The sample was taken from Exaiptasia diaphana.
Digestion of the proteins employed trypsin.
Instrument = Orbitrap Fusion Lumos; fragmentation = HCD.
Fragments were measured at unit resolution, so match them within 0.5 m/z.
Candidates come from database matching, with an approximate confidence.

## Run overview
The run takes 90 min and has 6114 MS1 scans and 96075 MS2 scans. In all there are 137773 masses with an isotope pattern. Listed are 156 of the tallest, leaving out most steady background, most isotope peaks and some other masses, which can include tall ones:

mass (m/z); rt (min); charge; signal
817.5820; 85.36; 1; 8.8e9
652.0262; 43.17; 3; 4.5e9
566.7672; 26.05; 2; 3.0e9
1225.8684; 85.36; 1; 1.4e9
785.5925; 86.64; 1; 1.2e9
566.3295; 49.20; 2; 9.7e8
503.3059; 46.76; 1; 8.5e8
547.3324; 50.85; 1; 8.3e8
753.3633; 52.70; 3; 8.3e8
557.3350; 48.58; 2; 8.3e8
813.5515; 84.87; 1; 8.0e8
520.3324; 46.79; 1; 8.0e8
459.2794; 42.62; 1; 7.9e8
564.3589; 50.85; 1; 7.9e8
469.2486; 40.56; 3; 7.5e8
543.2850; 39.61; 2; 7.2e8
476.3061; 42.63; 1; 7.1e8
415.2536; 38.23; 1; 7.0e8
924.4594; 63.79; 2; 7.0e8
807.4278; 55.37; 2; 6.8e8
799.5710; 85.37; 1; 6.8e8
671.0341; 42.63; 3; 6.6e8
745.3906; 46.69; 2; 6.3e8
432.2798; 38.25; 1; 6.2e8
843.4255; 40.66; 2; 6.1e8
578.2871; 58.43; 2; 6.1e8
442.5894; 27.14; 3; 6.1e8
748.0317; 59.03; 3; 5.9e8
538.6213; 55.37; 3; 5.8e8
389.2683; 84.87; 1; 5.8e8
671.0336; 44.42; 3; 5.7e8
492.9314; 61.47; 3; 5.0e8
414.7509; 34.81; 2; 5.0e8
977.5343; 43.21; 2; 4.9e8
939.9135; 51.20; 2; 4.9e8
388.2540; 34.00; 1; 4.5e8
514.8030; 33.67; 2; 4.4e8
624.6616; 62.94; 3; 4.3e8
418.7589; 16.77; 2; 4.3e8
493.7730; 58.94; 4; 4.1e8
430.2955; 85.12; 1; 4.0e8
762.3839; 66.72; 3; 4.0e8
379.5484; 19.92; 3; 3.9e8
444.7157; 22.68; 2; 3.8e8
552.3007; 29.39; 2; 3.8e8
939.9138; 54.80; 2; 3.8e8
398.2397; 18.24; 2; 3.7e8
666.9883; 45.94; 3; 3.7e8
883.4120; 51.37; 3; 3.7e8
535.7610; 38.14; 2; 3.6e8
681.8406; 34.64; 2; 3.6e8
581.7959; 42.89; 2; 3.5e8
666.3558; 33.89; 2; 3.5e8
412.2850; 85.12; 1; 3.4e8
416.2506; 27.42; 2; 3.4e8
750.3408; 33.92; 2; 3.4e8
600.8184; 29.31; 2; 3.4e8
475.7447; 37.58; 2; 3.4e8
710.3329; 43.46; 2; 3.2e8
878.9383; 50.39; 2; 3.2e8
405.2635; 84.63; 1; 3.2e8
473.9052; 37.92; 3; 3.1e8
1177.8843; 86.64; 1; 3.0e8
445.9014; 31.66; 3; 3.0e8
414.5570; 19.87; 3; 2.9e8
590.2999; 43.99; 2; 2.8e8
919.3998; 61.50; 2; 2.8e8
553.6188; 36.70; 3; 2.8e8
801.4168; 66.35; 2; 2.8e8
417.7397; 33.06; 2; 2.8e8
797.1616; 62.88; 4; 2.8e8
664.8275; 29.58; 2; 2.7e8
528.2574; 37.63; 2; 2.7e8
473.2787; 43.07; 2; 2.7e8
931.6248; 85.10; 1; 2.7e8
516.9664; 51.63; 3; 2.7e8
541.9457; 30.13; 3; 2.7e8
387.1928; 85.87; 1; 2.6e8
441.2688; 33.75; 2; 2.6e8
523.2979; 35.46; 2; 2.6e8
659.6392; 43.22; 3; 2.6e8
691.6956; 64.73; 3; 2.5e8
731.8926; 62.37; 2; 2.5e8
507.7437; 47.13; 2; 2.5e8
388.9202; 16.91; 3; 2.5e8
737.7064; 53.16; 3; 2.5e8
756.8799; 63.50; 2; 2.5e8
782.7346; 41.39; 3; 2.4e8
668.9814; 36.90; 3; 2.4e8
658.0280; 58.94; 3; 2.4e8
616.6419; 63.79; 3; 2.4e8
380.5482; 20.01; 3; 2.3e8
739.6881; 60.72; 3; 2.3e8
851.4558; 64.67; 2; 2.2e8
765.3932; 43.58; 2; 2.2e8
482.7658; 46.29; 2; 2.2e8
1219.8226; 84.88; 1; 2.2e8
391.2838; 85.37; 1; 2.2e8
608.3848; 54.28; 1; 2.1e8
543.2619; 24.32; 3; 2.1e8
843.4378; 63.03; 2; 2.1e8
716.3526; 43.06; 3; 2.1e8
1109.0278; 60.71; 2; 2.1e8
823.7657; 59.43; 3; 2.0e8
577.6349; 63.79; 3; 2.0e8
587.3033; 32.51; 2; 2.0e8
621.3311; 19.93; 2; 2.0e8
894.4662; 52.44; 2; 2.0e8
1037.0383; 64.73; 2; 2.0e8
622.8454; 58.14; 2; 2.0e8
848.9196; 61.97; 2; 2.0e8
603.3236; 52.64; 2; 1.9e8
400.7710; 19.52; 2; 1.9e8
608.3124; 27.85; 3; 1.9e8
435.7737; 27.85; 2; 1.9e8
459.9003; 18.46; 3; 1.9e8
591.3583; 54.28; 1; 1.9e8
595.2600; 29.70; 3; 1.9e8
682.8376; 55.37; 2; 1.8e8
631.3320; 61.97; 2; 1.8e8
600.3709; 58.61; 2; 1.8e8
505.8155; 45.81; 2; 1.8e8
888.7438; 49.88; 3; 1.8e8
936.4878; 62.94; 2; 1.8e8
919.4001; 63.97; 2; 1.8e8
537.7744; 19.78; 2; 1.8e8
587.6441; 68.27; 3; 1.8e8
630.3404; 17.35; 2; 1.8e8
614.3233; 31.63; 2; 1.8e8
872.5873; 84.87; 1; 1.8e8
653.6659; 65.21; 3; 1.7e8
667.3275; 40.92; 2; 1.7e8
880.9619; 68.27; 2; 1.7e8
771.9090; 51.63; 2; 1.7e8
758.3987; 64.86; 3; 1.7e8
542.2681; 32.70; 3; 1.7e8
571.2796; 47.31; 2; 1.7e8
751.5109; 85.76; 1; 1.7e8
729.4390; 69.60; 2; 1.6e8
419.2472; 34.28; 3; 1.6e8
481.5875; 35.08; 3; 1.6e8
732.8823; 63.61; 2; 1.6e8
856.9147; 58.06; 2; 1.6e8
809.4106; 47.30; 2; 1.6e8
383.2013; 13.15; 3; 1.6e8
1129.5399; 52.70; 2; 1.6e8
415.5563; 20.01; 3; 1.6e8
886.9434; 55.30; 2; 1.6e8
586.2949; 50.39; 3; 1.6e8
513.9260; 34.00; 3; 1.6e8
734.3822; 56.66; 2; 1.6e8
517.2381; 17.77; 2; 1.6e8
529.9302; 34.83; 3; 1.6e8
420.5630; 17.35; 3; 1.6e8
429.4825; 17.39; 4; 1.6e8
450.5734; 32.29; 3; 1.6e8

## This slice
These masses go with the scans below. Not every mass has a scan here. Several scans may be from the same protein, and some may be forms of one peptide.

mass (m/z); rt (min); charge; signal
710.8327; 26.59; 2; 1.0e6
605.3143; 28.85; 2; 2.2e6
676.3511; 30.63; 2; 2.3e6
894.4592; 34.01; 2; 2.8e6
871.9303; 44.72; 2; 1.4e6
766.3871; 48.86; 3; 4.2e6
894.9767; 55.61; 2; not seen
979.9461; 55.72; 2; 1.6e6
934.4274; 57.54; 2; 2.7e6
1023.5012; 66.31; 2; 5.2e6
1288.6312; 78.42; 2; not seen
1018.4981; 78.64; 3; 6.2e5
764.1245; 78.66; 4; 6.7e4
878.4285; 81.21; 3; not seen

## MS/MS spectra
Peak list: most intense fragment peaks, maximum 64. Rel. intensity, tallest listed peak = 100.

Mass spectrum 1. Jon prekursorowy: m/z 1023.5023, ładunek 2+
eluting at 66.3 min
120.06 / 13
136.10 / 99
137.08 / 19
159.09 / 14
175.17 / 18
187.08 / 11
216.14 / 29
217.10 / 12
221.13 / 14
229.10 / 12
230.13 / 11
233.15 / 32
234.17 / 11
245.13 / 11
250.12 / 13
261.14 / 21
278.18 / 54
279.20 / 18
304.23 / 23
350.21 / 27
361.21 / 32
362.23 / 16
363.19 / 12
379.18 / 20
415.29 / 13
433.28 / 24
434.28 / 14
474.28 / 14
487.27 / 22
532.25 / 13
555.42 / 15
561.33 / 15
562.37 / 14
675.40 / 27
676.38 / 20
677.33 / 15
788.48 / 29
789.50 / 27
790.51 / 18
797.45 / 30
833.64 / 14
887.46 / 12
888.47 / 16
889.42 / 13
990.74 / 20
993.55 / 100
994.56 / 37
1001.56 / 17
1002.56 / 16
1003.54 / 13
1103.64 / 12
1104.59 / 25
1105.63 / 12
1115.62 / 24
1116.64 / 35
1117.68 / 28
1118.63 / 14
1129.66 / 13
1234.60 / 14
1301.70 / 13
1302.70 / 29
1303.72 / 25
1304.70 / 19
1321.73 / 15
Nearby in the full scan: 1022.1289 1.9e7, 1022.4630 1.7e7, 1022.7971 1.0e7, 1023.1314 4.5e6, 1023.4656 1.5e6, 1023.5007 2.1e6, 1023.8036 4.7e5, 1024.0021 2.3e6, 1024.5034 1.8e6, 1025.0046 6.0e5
Putative peptide: YGEVEFSLQPVGGQNFFK (prob. 90%)
Identified fragments:
120.06	Imm-F
221.13	b2
350.21	b3
555.42	y4
561.33	y10++ or b5-NH3
797.45	y7
993.55	y9
994.56	y9 M+1
1104.59	y10-NH3
1105.63	y10-NH3 M+1
1234.60	y11
1321.73	y12

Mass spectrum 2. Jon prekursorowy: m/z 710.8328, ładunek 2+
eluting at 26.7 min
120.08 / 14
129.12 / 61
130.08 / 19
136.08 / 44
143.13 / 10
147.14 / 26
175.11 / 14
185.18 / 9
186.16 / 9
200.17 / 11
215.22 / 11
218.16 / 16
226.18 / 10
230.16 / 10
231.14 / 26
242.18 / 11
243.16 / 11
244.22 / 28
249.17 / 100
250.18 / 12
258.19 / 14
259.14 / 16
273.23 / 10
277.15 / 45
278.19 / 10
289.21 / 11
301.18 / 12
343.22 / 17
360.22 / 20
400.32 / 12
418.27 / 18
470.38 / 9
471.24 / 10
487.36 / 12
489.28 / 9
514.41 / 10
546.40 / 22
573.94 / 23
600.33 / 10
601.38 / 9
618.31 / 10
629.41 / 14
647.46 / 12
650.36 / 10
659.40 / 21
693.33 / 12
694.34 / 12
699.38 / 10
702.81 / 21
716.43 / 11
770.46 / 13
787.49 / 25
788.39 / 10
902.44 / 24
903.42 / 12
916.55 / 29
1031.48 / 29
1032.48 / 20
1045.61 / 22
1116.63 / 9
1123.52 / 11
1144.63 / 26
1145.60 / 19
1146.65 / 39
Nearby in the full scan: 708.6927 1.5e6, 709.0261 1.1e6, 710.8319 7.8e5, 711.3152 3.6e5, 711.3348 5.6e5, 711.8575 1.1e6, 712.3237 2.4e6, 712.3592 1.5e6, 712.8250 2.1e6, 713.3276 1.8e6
Putative peptide: IYIEDANDNEPK (prob. 99%)
Identified fragments:
129.12	y1-H2O
136.08	Imm-Y
147.14	y1
226.18	y2-H2O
244.22	y2
249.17	a2
259.14	b2-H2O
277.15	b2
487.36	y4
699.38	y6-NH3
716.43	y6
787.49	y7
788.39	y7 M+1
902.44	y8
903.42	y8 M+1
1031.48	y9
1032.48	y9 M+1
1144.63	y10
1145.60	y10 M+1

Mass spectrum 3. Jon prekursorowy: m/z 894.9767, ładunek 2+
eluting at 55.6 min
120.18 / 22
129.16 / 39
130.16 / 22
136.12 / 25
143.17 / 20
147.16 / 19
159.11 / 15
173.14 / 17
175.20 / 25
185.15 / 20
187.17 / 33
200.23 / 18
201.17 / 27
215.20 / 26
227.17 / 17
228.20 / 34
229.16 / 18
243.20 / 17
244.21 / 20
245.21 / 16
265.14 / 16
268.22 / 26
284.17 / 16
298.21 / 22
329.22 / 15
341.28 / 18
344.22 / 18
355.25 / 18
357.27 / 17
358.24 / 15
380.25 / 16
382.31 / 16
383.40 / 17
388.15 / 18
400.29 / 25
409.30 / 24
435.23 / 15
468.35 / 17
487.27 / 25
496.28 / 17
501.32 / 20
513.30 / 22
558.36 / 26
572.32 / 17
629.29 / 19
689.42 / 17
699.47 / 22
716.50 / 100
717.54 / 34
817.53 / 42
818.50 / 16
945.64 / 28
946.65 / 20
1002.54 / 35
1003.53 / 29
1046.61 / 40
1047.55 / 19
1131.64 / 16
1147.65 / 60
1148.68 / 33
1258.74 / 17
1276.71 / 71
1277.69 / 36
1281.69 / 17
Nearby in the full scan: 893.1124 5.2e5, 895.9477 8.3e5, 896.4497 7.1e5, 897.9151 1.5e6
Putative peptide: ATINIETTQTPPIFSR (prob. 99%)
Identified fragments:
120.18	Imm-F
173.14	b2
175.20	y1
244.21	y2-H2O
268.22	b3-H2O
382.31	b4-H2O
400.29	b4
409.30	y3
496.28	b5-NH3
513.30	b5
699.47	y6-NH3
716.50	y6
717.54	y6 M+1
817.53	y7
818.50	y7 M+1
945.64	y8
946.65	y8 M+1
1046.61	y9
1047.55	y9 M+1
1147.65	y10
1148.68	y10 M+1
1258.74	y11-H2O
1276.71	y11
1277.69	y11 M+1

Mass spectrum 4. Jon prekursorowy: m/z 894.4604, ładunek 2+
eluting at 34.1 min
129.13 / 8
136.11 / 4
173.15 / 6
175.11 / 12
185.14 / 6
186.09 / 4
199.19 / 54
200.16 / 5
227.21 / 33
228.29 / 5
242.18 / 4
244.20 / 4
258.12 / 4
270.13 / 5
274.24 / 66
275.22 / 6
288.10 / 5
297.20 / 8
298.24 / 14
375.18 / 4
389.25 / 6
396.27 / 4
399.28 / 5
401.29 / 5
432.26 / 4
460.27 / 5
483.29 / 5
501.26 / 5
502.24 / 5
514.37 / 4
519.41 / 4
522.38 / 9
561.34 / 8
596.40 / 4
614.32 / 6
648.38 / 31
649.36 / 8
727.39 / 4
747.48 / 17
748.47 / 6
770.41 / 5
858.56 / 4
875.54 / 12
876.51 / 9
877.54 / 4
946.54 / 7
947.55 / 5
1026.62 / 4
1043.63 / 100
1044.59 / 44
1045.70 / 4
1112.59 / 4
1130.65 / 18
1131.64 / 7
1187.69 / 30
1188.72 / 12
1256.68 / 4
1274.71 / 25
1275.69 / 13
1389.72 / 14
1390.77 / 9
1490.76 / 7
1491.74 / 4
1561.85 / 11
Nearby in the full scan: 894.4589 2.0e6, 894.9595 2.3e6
Putative peptide: IIATDSGSPAQVSTADVR (prob. 99%)
Identified fragments:
175.11	y1
199.19	a2
227.21	b2
270.13	a3
274.24	y2
298.24	b3
389.25	y3
399.28	b4
460.27	y4
514.37	b5
522.38	y10++
561.34	y5
648.38	y6
649.36	y6 M+1
727.39	b8-H2O
747.48	y7
748.47	y7 M+1
858.56	y8-NH3
875.54	y8
876.51	y8 M+1
946.54	y9
947.55	y9 M+1
1026.62	y10-NH3
1043.63	y10
1044.59	y10 M+1
1112.59	y11-H2O
1130.65	y11
1131.64	y11 M+1
1187.69	y12
1188.72	y12 M+1
1256.68	y13-H2O
1274.71	y13
1275.69	y13 M+1
1389.72	y14
1390.77	y14 M+1
1490.76	y15
1491.74	y15 M+1
1561.85	y16

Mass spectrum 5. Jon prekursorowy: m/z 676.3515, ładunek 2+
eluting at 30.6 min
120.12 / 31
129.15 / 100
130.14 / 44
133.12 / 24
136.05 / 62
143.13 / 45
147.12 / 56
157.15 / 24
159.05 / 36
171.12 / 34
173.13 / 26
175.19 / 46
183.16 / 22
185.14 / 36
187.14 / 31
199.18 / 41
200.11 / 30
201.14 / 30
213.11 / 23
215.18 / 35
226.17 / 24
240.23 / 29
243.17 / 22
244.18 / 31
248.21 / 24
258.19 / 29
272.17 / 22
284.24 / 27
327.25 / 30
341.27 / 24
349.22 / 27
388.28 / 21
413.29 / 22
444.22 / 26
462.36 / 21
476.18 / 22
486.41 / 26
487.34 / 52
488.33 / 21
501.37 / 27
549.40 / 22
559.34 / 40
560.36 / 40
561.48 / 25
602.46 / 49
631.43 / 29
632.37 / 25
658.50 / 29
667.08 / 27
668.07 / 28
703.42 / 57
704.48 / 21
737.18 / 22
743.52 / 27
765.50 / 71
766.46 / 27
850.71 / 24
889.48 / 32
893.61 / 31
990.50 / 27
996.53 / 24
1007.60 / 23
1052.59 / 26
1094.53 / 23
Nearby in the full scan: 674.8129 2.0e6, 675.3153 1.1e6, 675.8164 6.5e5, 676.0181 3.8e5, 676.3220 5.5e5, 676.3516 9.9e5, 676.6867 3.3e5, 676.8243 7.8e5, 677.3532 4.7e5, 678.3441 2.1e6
Putative peptide: LSGSNQYTLNVR (prob. 99%)
Identified fragments:
136.05	Imm-Y
157.15	y1-H2O
173.13	a2
175.19	y1
183.16	b2-H2O
240.23	b3-H2O
258.19	b3
327.25	b4-H2O
388.28	y3
501.37	y4
602.46	y5
765.50	y6
766.46	y6 M+1
893.61	y7
1007.60	y8
1094.53	y9

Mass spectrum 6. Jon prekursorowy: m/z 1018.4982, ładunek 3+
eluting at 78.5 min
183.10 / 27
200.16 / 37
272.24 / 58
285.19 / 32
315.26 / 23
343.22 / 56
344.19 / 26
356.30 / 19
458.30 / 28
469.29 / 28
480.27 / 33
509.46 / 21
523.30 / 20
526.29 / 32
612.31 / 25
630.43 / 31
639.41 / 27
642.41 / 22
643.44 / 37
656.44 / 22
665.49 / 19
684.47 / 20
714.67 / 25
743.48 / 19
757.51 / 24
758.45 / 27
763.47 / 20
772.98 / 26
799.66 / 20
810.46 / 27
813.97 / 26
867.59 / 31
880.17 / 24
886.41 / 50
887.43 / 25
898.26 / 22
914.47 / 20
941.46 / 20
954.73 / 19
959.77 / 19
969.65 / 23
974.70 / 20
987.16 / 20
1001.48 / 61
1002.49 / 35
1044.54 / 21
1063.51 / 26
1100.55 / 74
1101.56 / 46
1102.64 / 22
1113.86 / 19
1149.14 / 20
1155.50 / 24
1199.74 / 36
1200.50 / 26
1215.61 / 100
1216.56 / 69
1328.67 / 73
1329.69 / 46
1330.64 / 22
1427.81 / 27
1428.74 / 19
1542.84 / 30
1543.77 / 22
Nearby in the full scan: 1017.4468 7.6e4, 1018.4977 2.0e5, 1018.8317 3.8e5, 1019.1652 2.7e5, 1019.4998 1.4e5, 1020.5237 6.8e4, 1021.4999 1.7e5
Putative peptide: AQDGNGLTADTQLIIDVLDVDENYHAPR (prob. 99%)
Identified fragments:
183.10	b2-NH3
200.16	b2
272.24	y2
315.26	b3
343.22	y3
469.29	b5-NH3
480.27	y4
639.41	b7-NH3
643.44	y5
656.44	b7
714.67	y12++
757.51	y6
810.46	b9-H2O
813.97	b16++
886.41	y7
887.43	y7 M+1
941.46	y16++
1001.48	y8
1002.49	y8 M+1
1044.54	b11
1100.55	y9
1101.56	y9 M+1
1113.86	y19++
1149.14	y20++ or b22++
1155.50	b12-NH3
1199.74	y21++
1215.61	y10
1216.56	y10 M+1
1328.67	y11
1329.69	y11 M+1
1427.81	y12 or y26++
1542.84	y13
1543.77	y13 M+1

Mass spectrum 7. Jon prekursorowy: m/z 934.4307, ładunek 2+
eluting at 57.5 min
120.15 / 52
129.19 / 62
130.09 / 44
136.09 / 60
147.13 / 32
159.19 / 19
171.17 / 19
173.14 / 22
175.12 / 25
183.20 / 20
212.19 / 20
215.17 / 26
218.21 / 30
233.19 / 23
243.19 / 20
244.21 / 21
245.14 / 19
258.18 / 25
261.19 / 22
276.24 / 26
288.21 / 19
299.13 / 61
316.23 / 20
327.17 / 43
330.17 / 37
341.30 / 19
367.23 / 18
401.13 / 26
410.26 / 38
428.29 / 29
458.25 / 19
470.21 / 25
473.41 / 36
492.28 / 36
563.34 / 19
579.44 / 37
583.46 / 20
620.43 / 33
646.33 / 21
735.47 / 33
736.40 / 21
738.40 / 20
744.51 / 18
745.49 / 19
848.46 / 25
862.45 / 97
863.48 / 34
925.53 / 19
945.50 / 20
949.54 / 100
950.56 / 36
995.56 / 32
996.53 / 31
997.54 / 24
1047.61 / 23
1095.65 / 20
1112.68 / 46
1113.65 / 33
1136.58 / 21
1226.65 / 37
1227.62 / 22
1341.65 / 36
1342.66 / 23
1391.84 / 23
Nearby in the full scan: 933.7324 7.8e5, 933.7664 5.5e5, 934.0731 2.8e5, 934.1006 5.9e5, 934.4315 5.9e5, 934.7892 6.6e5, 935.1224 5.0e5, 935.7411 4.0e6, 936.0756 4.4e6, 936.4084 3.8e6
Putative peptide: YYTVDNYSPADTVFGR (prob. 99%)
Identified fragments:
120.15	Imm-F
175.12	y1
215.17	y2-NH3
299.13	a2
327.17	b2
410.26	b3-H2O
428.29	b3
579.44	y5
738.40	b6-H2O
862.45	y8
863.48	y8 M+1
925.53	p-H2O++
949.54	y9
950.56	y9 M+1
1095.65	y10-NH3
1112.68	y10
1113.65	y10 M+1
1226.65	y11
1227.62	y11 M+1
1341.65	y12
1342.66	y12 M+1

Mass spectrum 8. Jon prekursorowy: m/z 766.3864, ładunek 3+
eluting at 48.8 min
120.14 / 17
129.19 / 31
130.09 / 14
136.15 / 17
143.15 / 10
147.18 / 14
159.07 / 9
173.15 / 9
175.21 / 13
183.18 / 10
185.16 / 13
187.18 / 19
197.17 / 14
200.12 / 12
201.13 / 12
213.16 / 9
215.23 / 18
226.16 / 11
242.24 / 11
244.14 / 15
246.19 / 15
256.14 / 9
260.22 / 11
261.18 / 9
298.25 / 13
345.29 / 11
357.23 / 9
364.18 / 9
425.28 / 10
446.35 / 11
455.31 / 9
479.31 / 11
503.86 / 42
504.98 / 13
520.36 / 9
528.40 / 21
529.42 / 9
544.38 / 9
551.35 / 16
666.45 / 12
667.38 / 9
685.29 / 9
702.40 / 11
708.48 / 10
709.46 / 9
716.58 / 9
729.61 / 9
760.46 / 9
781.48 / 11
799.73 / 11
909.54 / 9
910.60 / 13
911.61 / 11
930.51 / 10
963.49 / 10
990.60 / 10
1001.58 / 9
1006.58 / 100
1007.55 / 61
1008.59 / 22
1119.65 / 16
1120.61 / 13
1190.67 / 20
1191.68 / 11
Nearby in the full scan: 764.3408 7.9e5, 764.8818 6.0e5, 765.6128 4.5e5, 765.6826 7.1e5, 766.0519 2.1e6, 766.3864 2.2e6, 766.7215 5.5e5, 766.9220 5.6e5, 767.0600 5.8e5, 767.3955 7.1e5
Putative peptide: ITTAAQLDYEALPQDDKTFR selected as M+1 (prob. 99%)
Identified fragments:
120.14	Imm-F
136.15	Imm-Y
175.21	y1
187.18	a2
197.17	b2-H2O
215.23	b2
298.25	b3-H2O
455.31	y7++
503.86	y8++
551.35	y4
666.45	y5
760.46	p-H2O+++
781.48	y6
799.73	y13++
909.54	y7
1006.58	y8
1007.55	y8 M+1
1119.65	y9
1120.61	y9 M+1
1190.67	y10
1191.68	y10 M+1

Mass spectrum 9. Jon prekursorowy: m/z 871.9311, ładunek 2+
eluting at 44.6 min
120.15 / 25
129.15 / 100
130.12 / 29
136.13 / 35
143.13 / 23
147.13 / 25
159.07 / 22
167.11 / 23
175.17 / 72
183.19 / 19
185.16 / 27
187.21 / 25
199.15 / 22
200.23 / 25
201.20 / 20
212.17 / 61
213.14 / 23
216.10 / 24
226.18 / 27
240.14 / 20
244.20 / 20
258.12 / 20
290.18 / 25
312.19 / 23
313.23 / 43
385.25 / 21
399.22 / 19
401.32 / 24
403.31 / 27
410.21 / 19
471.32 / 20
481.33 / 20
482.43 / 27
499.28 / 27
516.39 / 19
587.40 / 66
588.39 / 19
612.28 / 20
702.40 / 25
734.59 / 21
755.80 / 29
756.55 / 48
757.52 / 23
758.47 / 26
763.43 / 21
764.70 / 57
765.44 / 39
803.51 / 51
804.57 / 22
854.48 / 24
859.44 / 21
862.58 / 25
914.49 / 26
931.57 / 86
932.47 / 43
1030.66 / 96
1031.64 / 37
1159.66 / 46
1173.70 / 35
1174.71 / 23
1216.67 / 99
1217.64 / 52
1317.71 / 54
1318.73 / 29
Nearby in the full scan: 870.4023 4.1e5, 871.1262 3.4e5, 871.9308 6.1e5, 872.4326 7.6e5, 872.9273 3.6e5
Putative peptide: VDPNTGEVQTDALLDR (prob. 99%)
Identified fragments:
175.17	y1
187.21	a2
290.18	y2
312.19	b3
385.25	y3-H2O
403.31	y3
499.28	a5
516.39	y4
587.40	y5
588.39	y5 M+1
702.40	y6
803.51	y7
804.57	y7 M+1
914.49	y8-NH3
931.57	y8
932.47	y8 M+1
1030.66	y9
1031.64	y9 M+1
1159.66	y10
1216.67	y11
1217.64	y11 M+1
1317.71	y12
1318.73	y12 M+1

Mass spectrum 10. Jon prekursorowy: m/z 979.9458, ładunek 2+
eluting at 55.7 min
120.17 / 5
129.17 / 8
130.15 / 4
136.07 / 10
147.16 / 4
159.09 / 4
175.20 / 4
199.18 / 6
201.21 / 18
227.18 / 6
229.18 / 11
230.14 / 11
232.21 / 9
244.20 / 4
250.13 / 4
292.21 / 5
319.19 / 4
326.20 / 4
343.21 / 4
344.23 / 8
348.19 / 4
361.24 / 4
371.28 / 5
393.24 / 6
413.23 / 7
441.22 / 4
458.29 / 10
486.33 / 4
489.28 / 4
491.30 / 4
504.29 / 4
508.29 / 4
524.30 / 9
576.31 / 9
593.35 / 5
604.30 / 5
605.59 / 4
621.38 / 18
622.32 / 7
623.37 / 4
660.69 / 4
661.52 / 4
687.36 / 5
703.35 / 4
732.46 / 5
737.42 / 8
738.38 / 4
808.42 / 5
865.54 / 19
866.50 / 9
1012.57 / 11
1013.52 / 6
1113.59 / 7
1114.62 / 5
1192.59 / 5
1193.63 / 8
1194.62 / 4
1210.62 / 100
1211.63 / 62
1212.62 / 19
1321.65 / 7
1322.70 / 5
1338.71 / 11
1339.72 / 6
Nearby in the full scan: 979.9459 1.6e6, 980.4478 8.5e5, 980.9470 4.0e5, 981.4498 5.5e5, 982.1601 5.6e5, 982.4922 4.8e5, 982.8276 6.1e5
Putative peptide: DIDNYQPTFGANVYEGR (prob. 99%)
Identified fragments:
120.17	Imm-F
136.07	Imm-Y
175.20	y1
201.21	a2
229.18	b2
232.21	y2
326.20	b3-H2O
343.21	y3-H2O
344.23	b3
361.24	y3
441.22	b4-NH3
458.29	b4
524.30	y4
593.35	a5
604.30	b5-NH3
621.38	b5
622.32	b5 M+1
623.37	y5
732.46	b6-NH3
737.42	y6
738.38	y6 M+1
808.42	y7
865.54	y8
866.50	y8 M+1
1012.57	y9
1013.52	y9 M+1
1113.59	y10
1114.62	y10 M+1
1192.59	y11-H2O
1193.63	y11-NH3
1210.62	y11
1211.63	y11 M+1
1321.65	y12-NH3
1322.70	y12-NH3 M+1
1338.71	y12
1339.72	y12 M+1

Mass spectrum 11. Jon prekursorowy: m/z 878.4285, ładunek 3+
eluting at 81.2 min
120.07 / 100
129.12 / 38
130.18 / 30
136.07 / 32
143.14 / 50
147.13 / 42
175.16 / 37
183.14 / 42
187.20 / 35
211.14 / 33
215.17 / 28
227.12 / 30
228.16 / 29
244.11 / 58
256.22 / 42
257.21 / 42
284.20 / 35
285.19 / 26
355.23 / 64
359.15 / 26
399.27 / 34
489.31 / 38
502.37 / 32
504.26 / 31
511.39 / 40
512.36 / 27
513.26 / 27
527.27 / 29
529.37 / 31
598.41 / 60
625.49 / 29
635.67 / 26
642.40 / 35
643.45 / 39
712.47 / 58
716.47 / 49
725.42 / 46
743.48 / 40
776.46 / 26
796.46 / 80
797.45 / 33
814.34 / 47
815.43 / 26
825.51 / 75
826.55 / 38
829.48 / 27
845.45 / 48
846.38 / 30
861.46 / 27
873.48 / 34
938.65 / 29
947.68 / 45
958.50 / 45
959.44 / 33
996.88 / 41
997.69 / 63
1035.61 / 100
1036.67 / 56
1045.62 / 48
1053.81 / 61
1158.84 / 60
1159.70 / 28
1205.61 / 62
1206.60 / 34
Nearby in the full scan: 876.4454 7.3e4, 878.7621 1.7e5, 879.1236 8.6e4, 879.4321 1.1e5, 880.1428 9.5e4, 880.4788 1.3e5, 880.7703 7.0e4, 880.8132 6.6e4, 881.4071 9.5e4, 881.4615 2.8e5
Putative peptide: [+57.0215]-IIDQDTAPEQFIC[+57.0215]SLENINDLK (prob. 65%); other (prob. 35%)
Identified fragments:
120.07	Imm-F
129.12	y1-H2O
143.14	a1
147.13	y1
256.22	a2
284.20	b2
399.27	b3
489.31	y4
527.27	b4
642.40	b5
716.47	y6
743.48	b6
814.34	b7
815.43	b7 M+1
829.48	b14-H2O++
845.45	y7
846.38	y7 M+1
958.50	y8
996.88	y17++
1045.62	y9
1205.61	y10
1206.60	y10 M+1

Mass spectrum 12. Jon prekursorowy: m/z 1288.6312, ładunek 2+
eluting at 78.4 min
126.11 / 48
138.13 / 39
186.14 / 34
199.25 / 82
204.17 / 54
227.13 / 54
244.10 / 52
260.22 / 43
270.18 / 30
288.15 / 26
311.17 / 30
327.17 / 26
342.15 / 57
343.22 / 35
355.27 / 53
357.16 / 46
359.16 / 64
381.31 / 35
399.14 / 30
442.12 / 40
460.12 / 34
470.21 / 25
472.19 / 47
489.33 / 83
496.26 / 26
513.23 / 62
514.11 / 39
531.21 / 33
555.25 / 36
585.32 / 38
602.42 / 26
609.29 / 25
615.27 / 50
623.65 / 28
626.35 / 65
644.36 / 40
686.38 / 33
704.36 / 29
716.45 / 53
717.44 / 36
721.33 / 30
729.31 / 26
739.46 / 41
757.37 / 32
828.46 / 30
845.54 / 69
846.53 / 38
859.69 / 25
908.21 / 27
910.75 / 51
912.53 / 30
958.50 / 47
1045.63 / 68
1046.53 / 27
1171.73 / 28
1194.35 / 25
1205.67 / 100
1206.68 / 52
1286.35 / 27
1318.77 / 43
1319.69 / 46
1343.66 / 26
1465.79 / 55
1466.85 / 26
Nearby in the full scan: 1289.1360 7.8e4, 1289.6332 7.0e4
Putative peptide: IIDQDTAPEQFIC[+57.0215]SLENINDLK (prob. 99%)
Identified fragments:
199.25	a2
227.13	b2
260.22	y2
342.15	b3
470.21	b4
489.33	y4
585.32	b5
602.42	y5
686.38	b6
716.45	y6
729.31	a7
739.46	b7-H2O
757.37	b7
845.54	y7
846.53	y7 M+1
910.75	y15++
958.50	y8
1045.63	y9
1046.53	y9 M+1
1205.67	y10
1206.68	y10 M+1
1318.77	y11
1343.66	a12
1465.79	y12
1466.85	y12 M+1

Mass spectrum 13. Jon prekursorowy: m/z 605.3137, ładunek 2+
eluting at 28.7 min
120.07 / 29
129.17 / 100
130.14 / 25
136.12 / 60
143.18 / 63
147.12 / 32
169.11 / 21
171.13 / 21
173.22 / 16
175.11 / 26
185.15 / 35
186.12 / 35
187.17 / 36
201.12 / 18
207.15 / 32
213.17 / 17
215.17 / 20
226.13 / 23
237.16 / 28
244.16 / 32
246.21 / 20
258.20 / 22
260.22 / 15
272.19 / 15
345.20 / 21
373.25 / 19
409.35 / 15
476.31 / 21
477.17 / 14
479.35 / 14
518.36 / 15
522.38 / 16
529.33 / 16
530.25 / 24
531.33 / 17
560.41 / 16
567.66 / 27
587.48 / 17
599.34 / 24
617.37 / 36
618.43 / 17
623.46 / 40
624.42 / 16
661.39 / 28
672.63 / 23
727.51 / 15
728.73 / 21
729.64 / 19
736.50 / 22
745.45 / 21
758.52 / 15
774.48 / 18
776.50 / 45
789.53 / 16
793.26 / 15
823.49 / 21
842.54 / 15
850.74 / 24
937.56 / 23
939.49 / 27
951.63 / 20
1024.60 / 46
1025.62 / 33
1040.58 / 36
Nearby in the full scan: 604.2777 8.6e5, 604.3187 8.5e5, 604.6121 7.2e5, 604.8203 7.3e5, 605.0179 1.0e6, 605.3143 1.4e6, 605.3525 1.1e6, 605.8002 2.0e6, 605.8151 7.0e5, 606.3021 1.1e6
Putative peptide: GQSNSLTLYAR (prob. 99%)
Identified fragments:
136.12	Imm-Y
169.11	b2-NH3
175.11	y1
186.12	b2
246.21	y2
409.35	y3
522.38	y4
587.48	b6
623.46	y5
624.42	y5 M+1
736.50	y6
823.49	y7
937.56	y8
1024.60	y9
1025.62	y9 M+1

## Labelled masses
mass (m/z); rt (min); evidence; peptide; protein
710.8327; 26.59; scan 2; IYIEDANDNEPK; Uncharacterized protein (A0A913X787)
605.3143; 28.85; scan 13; GQSNSLTLYAR; Uncharacterized protein (A0A913X787)
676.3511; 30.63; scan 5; LSGSNQYTLNVR; Uncharacterized protein (A0A913X787)
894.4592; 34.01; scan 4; IIATDSGSPAQVSTADVR; Uncharacterized protein (A0A913X787)
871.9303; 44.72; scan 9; VDPNTGEVQTDALLDR; Uncharacterized protein (A0A913X787)
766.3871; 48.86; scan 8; ITTAAQLDYEALPQDDKTFR selected as M+1; Uncharacterized protein (A0A913X787)
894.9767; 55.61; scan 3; ATINIETTQTPPIFSR; Uncharacterized protein (A0A913X787)
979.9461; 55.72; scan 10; DIDNYQPTFGANVYEGR; Uncharacterized protein (A0A913X787)
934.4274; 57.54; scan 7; YYTVDNYSPADTVFGR; Uncharacterized protein (A0A913X787)
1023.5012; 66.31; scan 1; YGEVEFSLQPVGGQNFFK; Uncharacterized protein (A0A913X787)
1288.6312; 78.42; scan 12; IIDQDTAPEQFIC[+57.0215]SLENINDLK; Uncharacterized protein (A0A913X787)
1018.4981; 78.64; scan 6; AQDGNGLTADTQLIIDVLDVDENYHAPR; Uncharacterized protein (A0A913X787)
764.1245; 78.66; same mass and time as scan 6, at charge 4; AQDGNGLTADTQLIIDVLDVDENYHAPR; Uncharacterized protein (A0A913X787)
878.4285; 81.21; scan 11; [+57.0215]-IIDQDTAPEQFIC[+57.0215]SLENINDLK (uncertain); Uncharacterized protein (A0A913X787), if the peptide is right

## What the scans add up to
- Scans 1, 2, 3, 4, 5, 6, 7, 8, 9, 10, 12 and 13: 12 peptides of Uncharacterized protein (A0A913X787). These scans cover residues 122-138, 226-237, 304-314, 421-460, 512-527, 794-815, 1092-1107, 1673-1690, 1880-1895, 2230-2247 and 2474-2493 of its 4433 residues. Scan 11 may belong here too.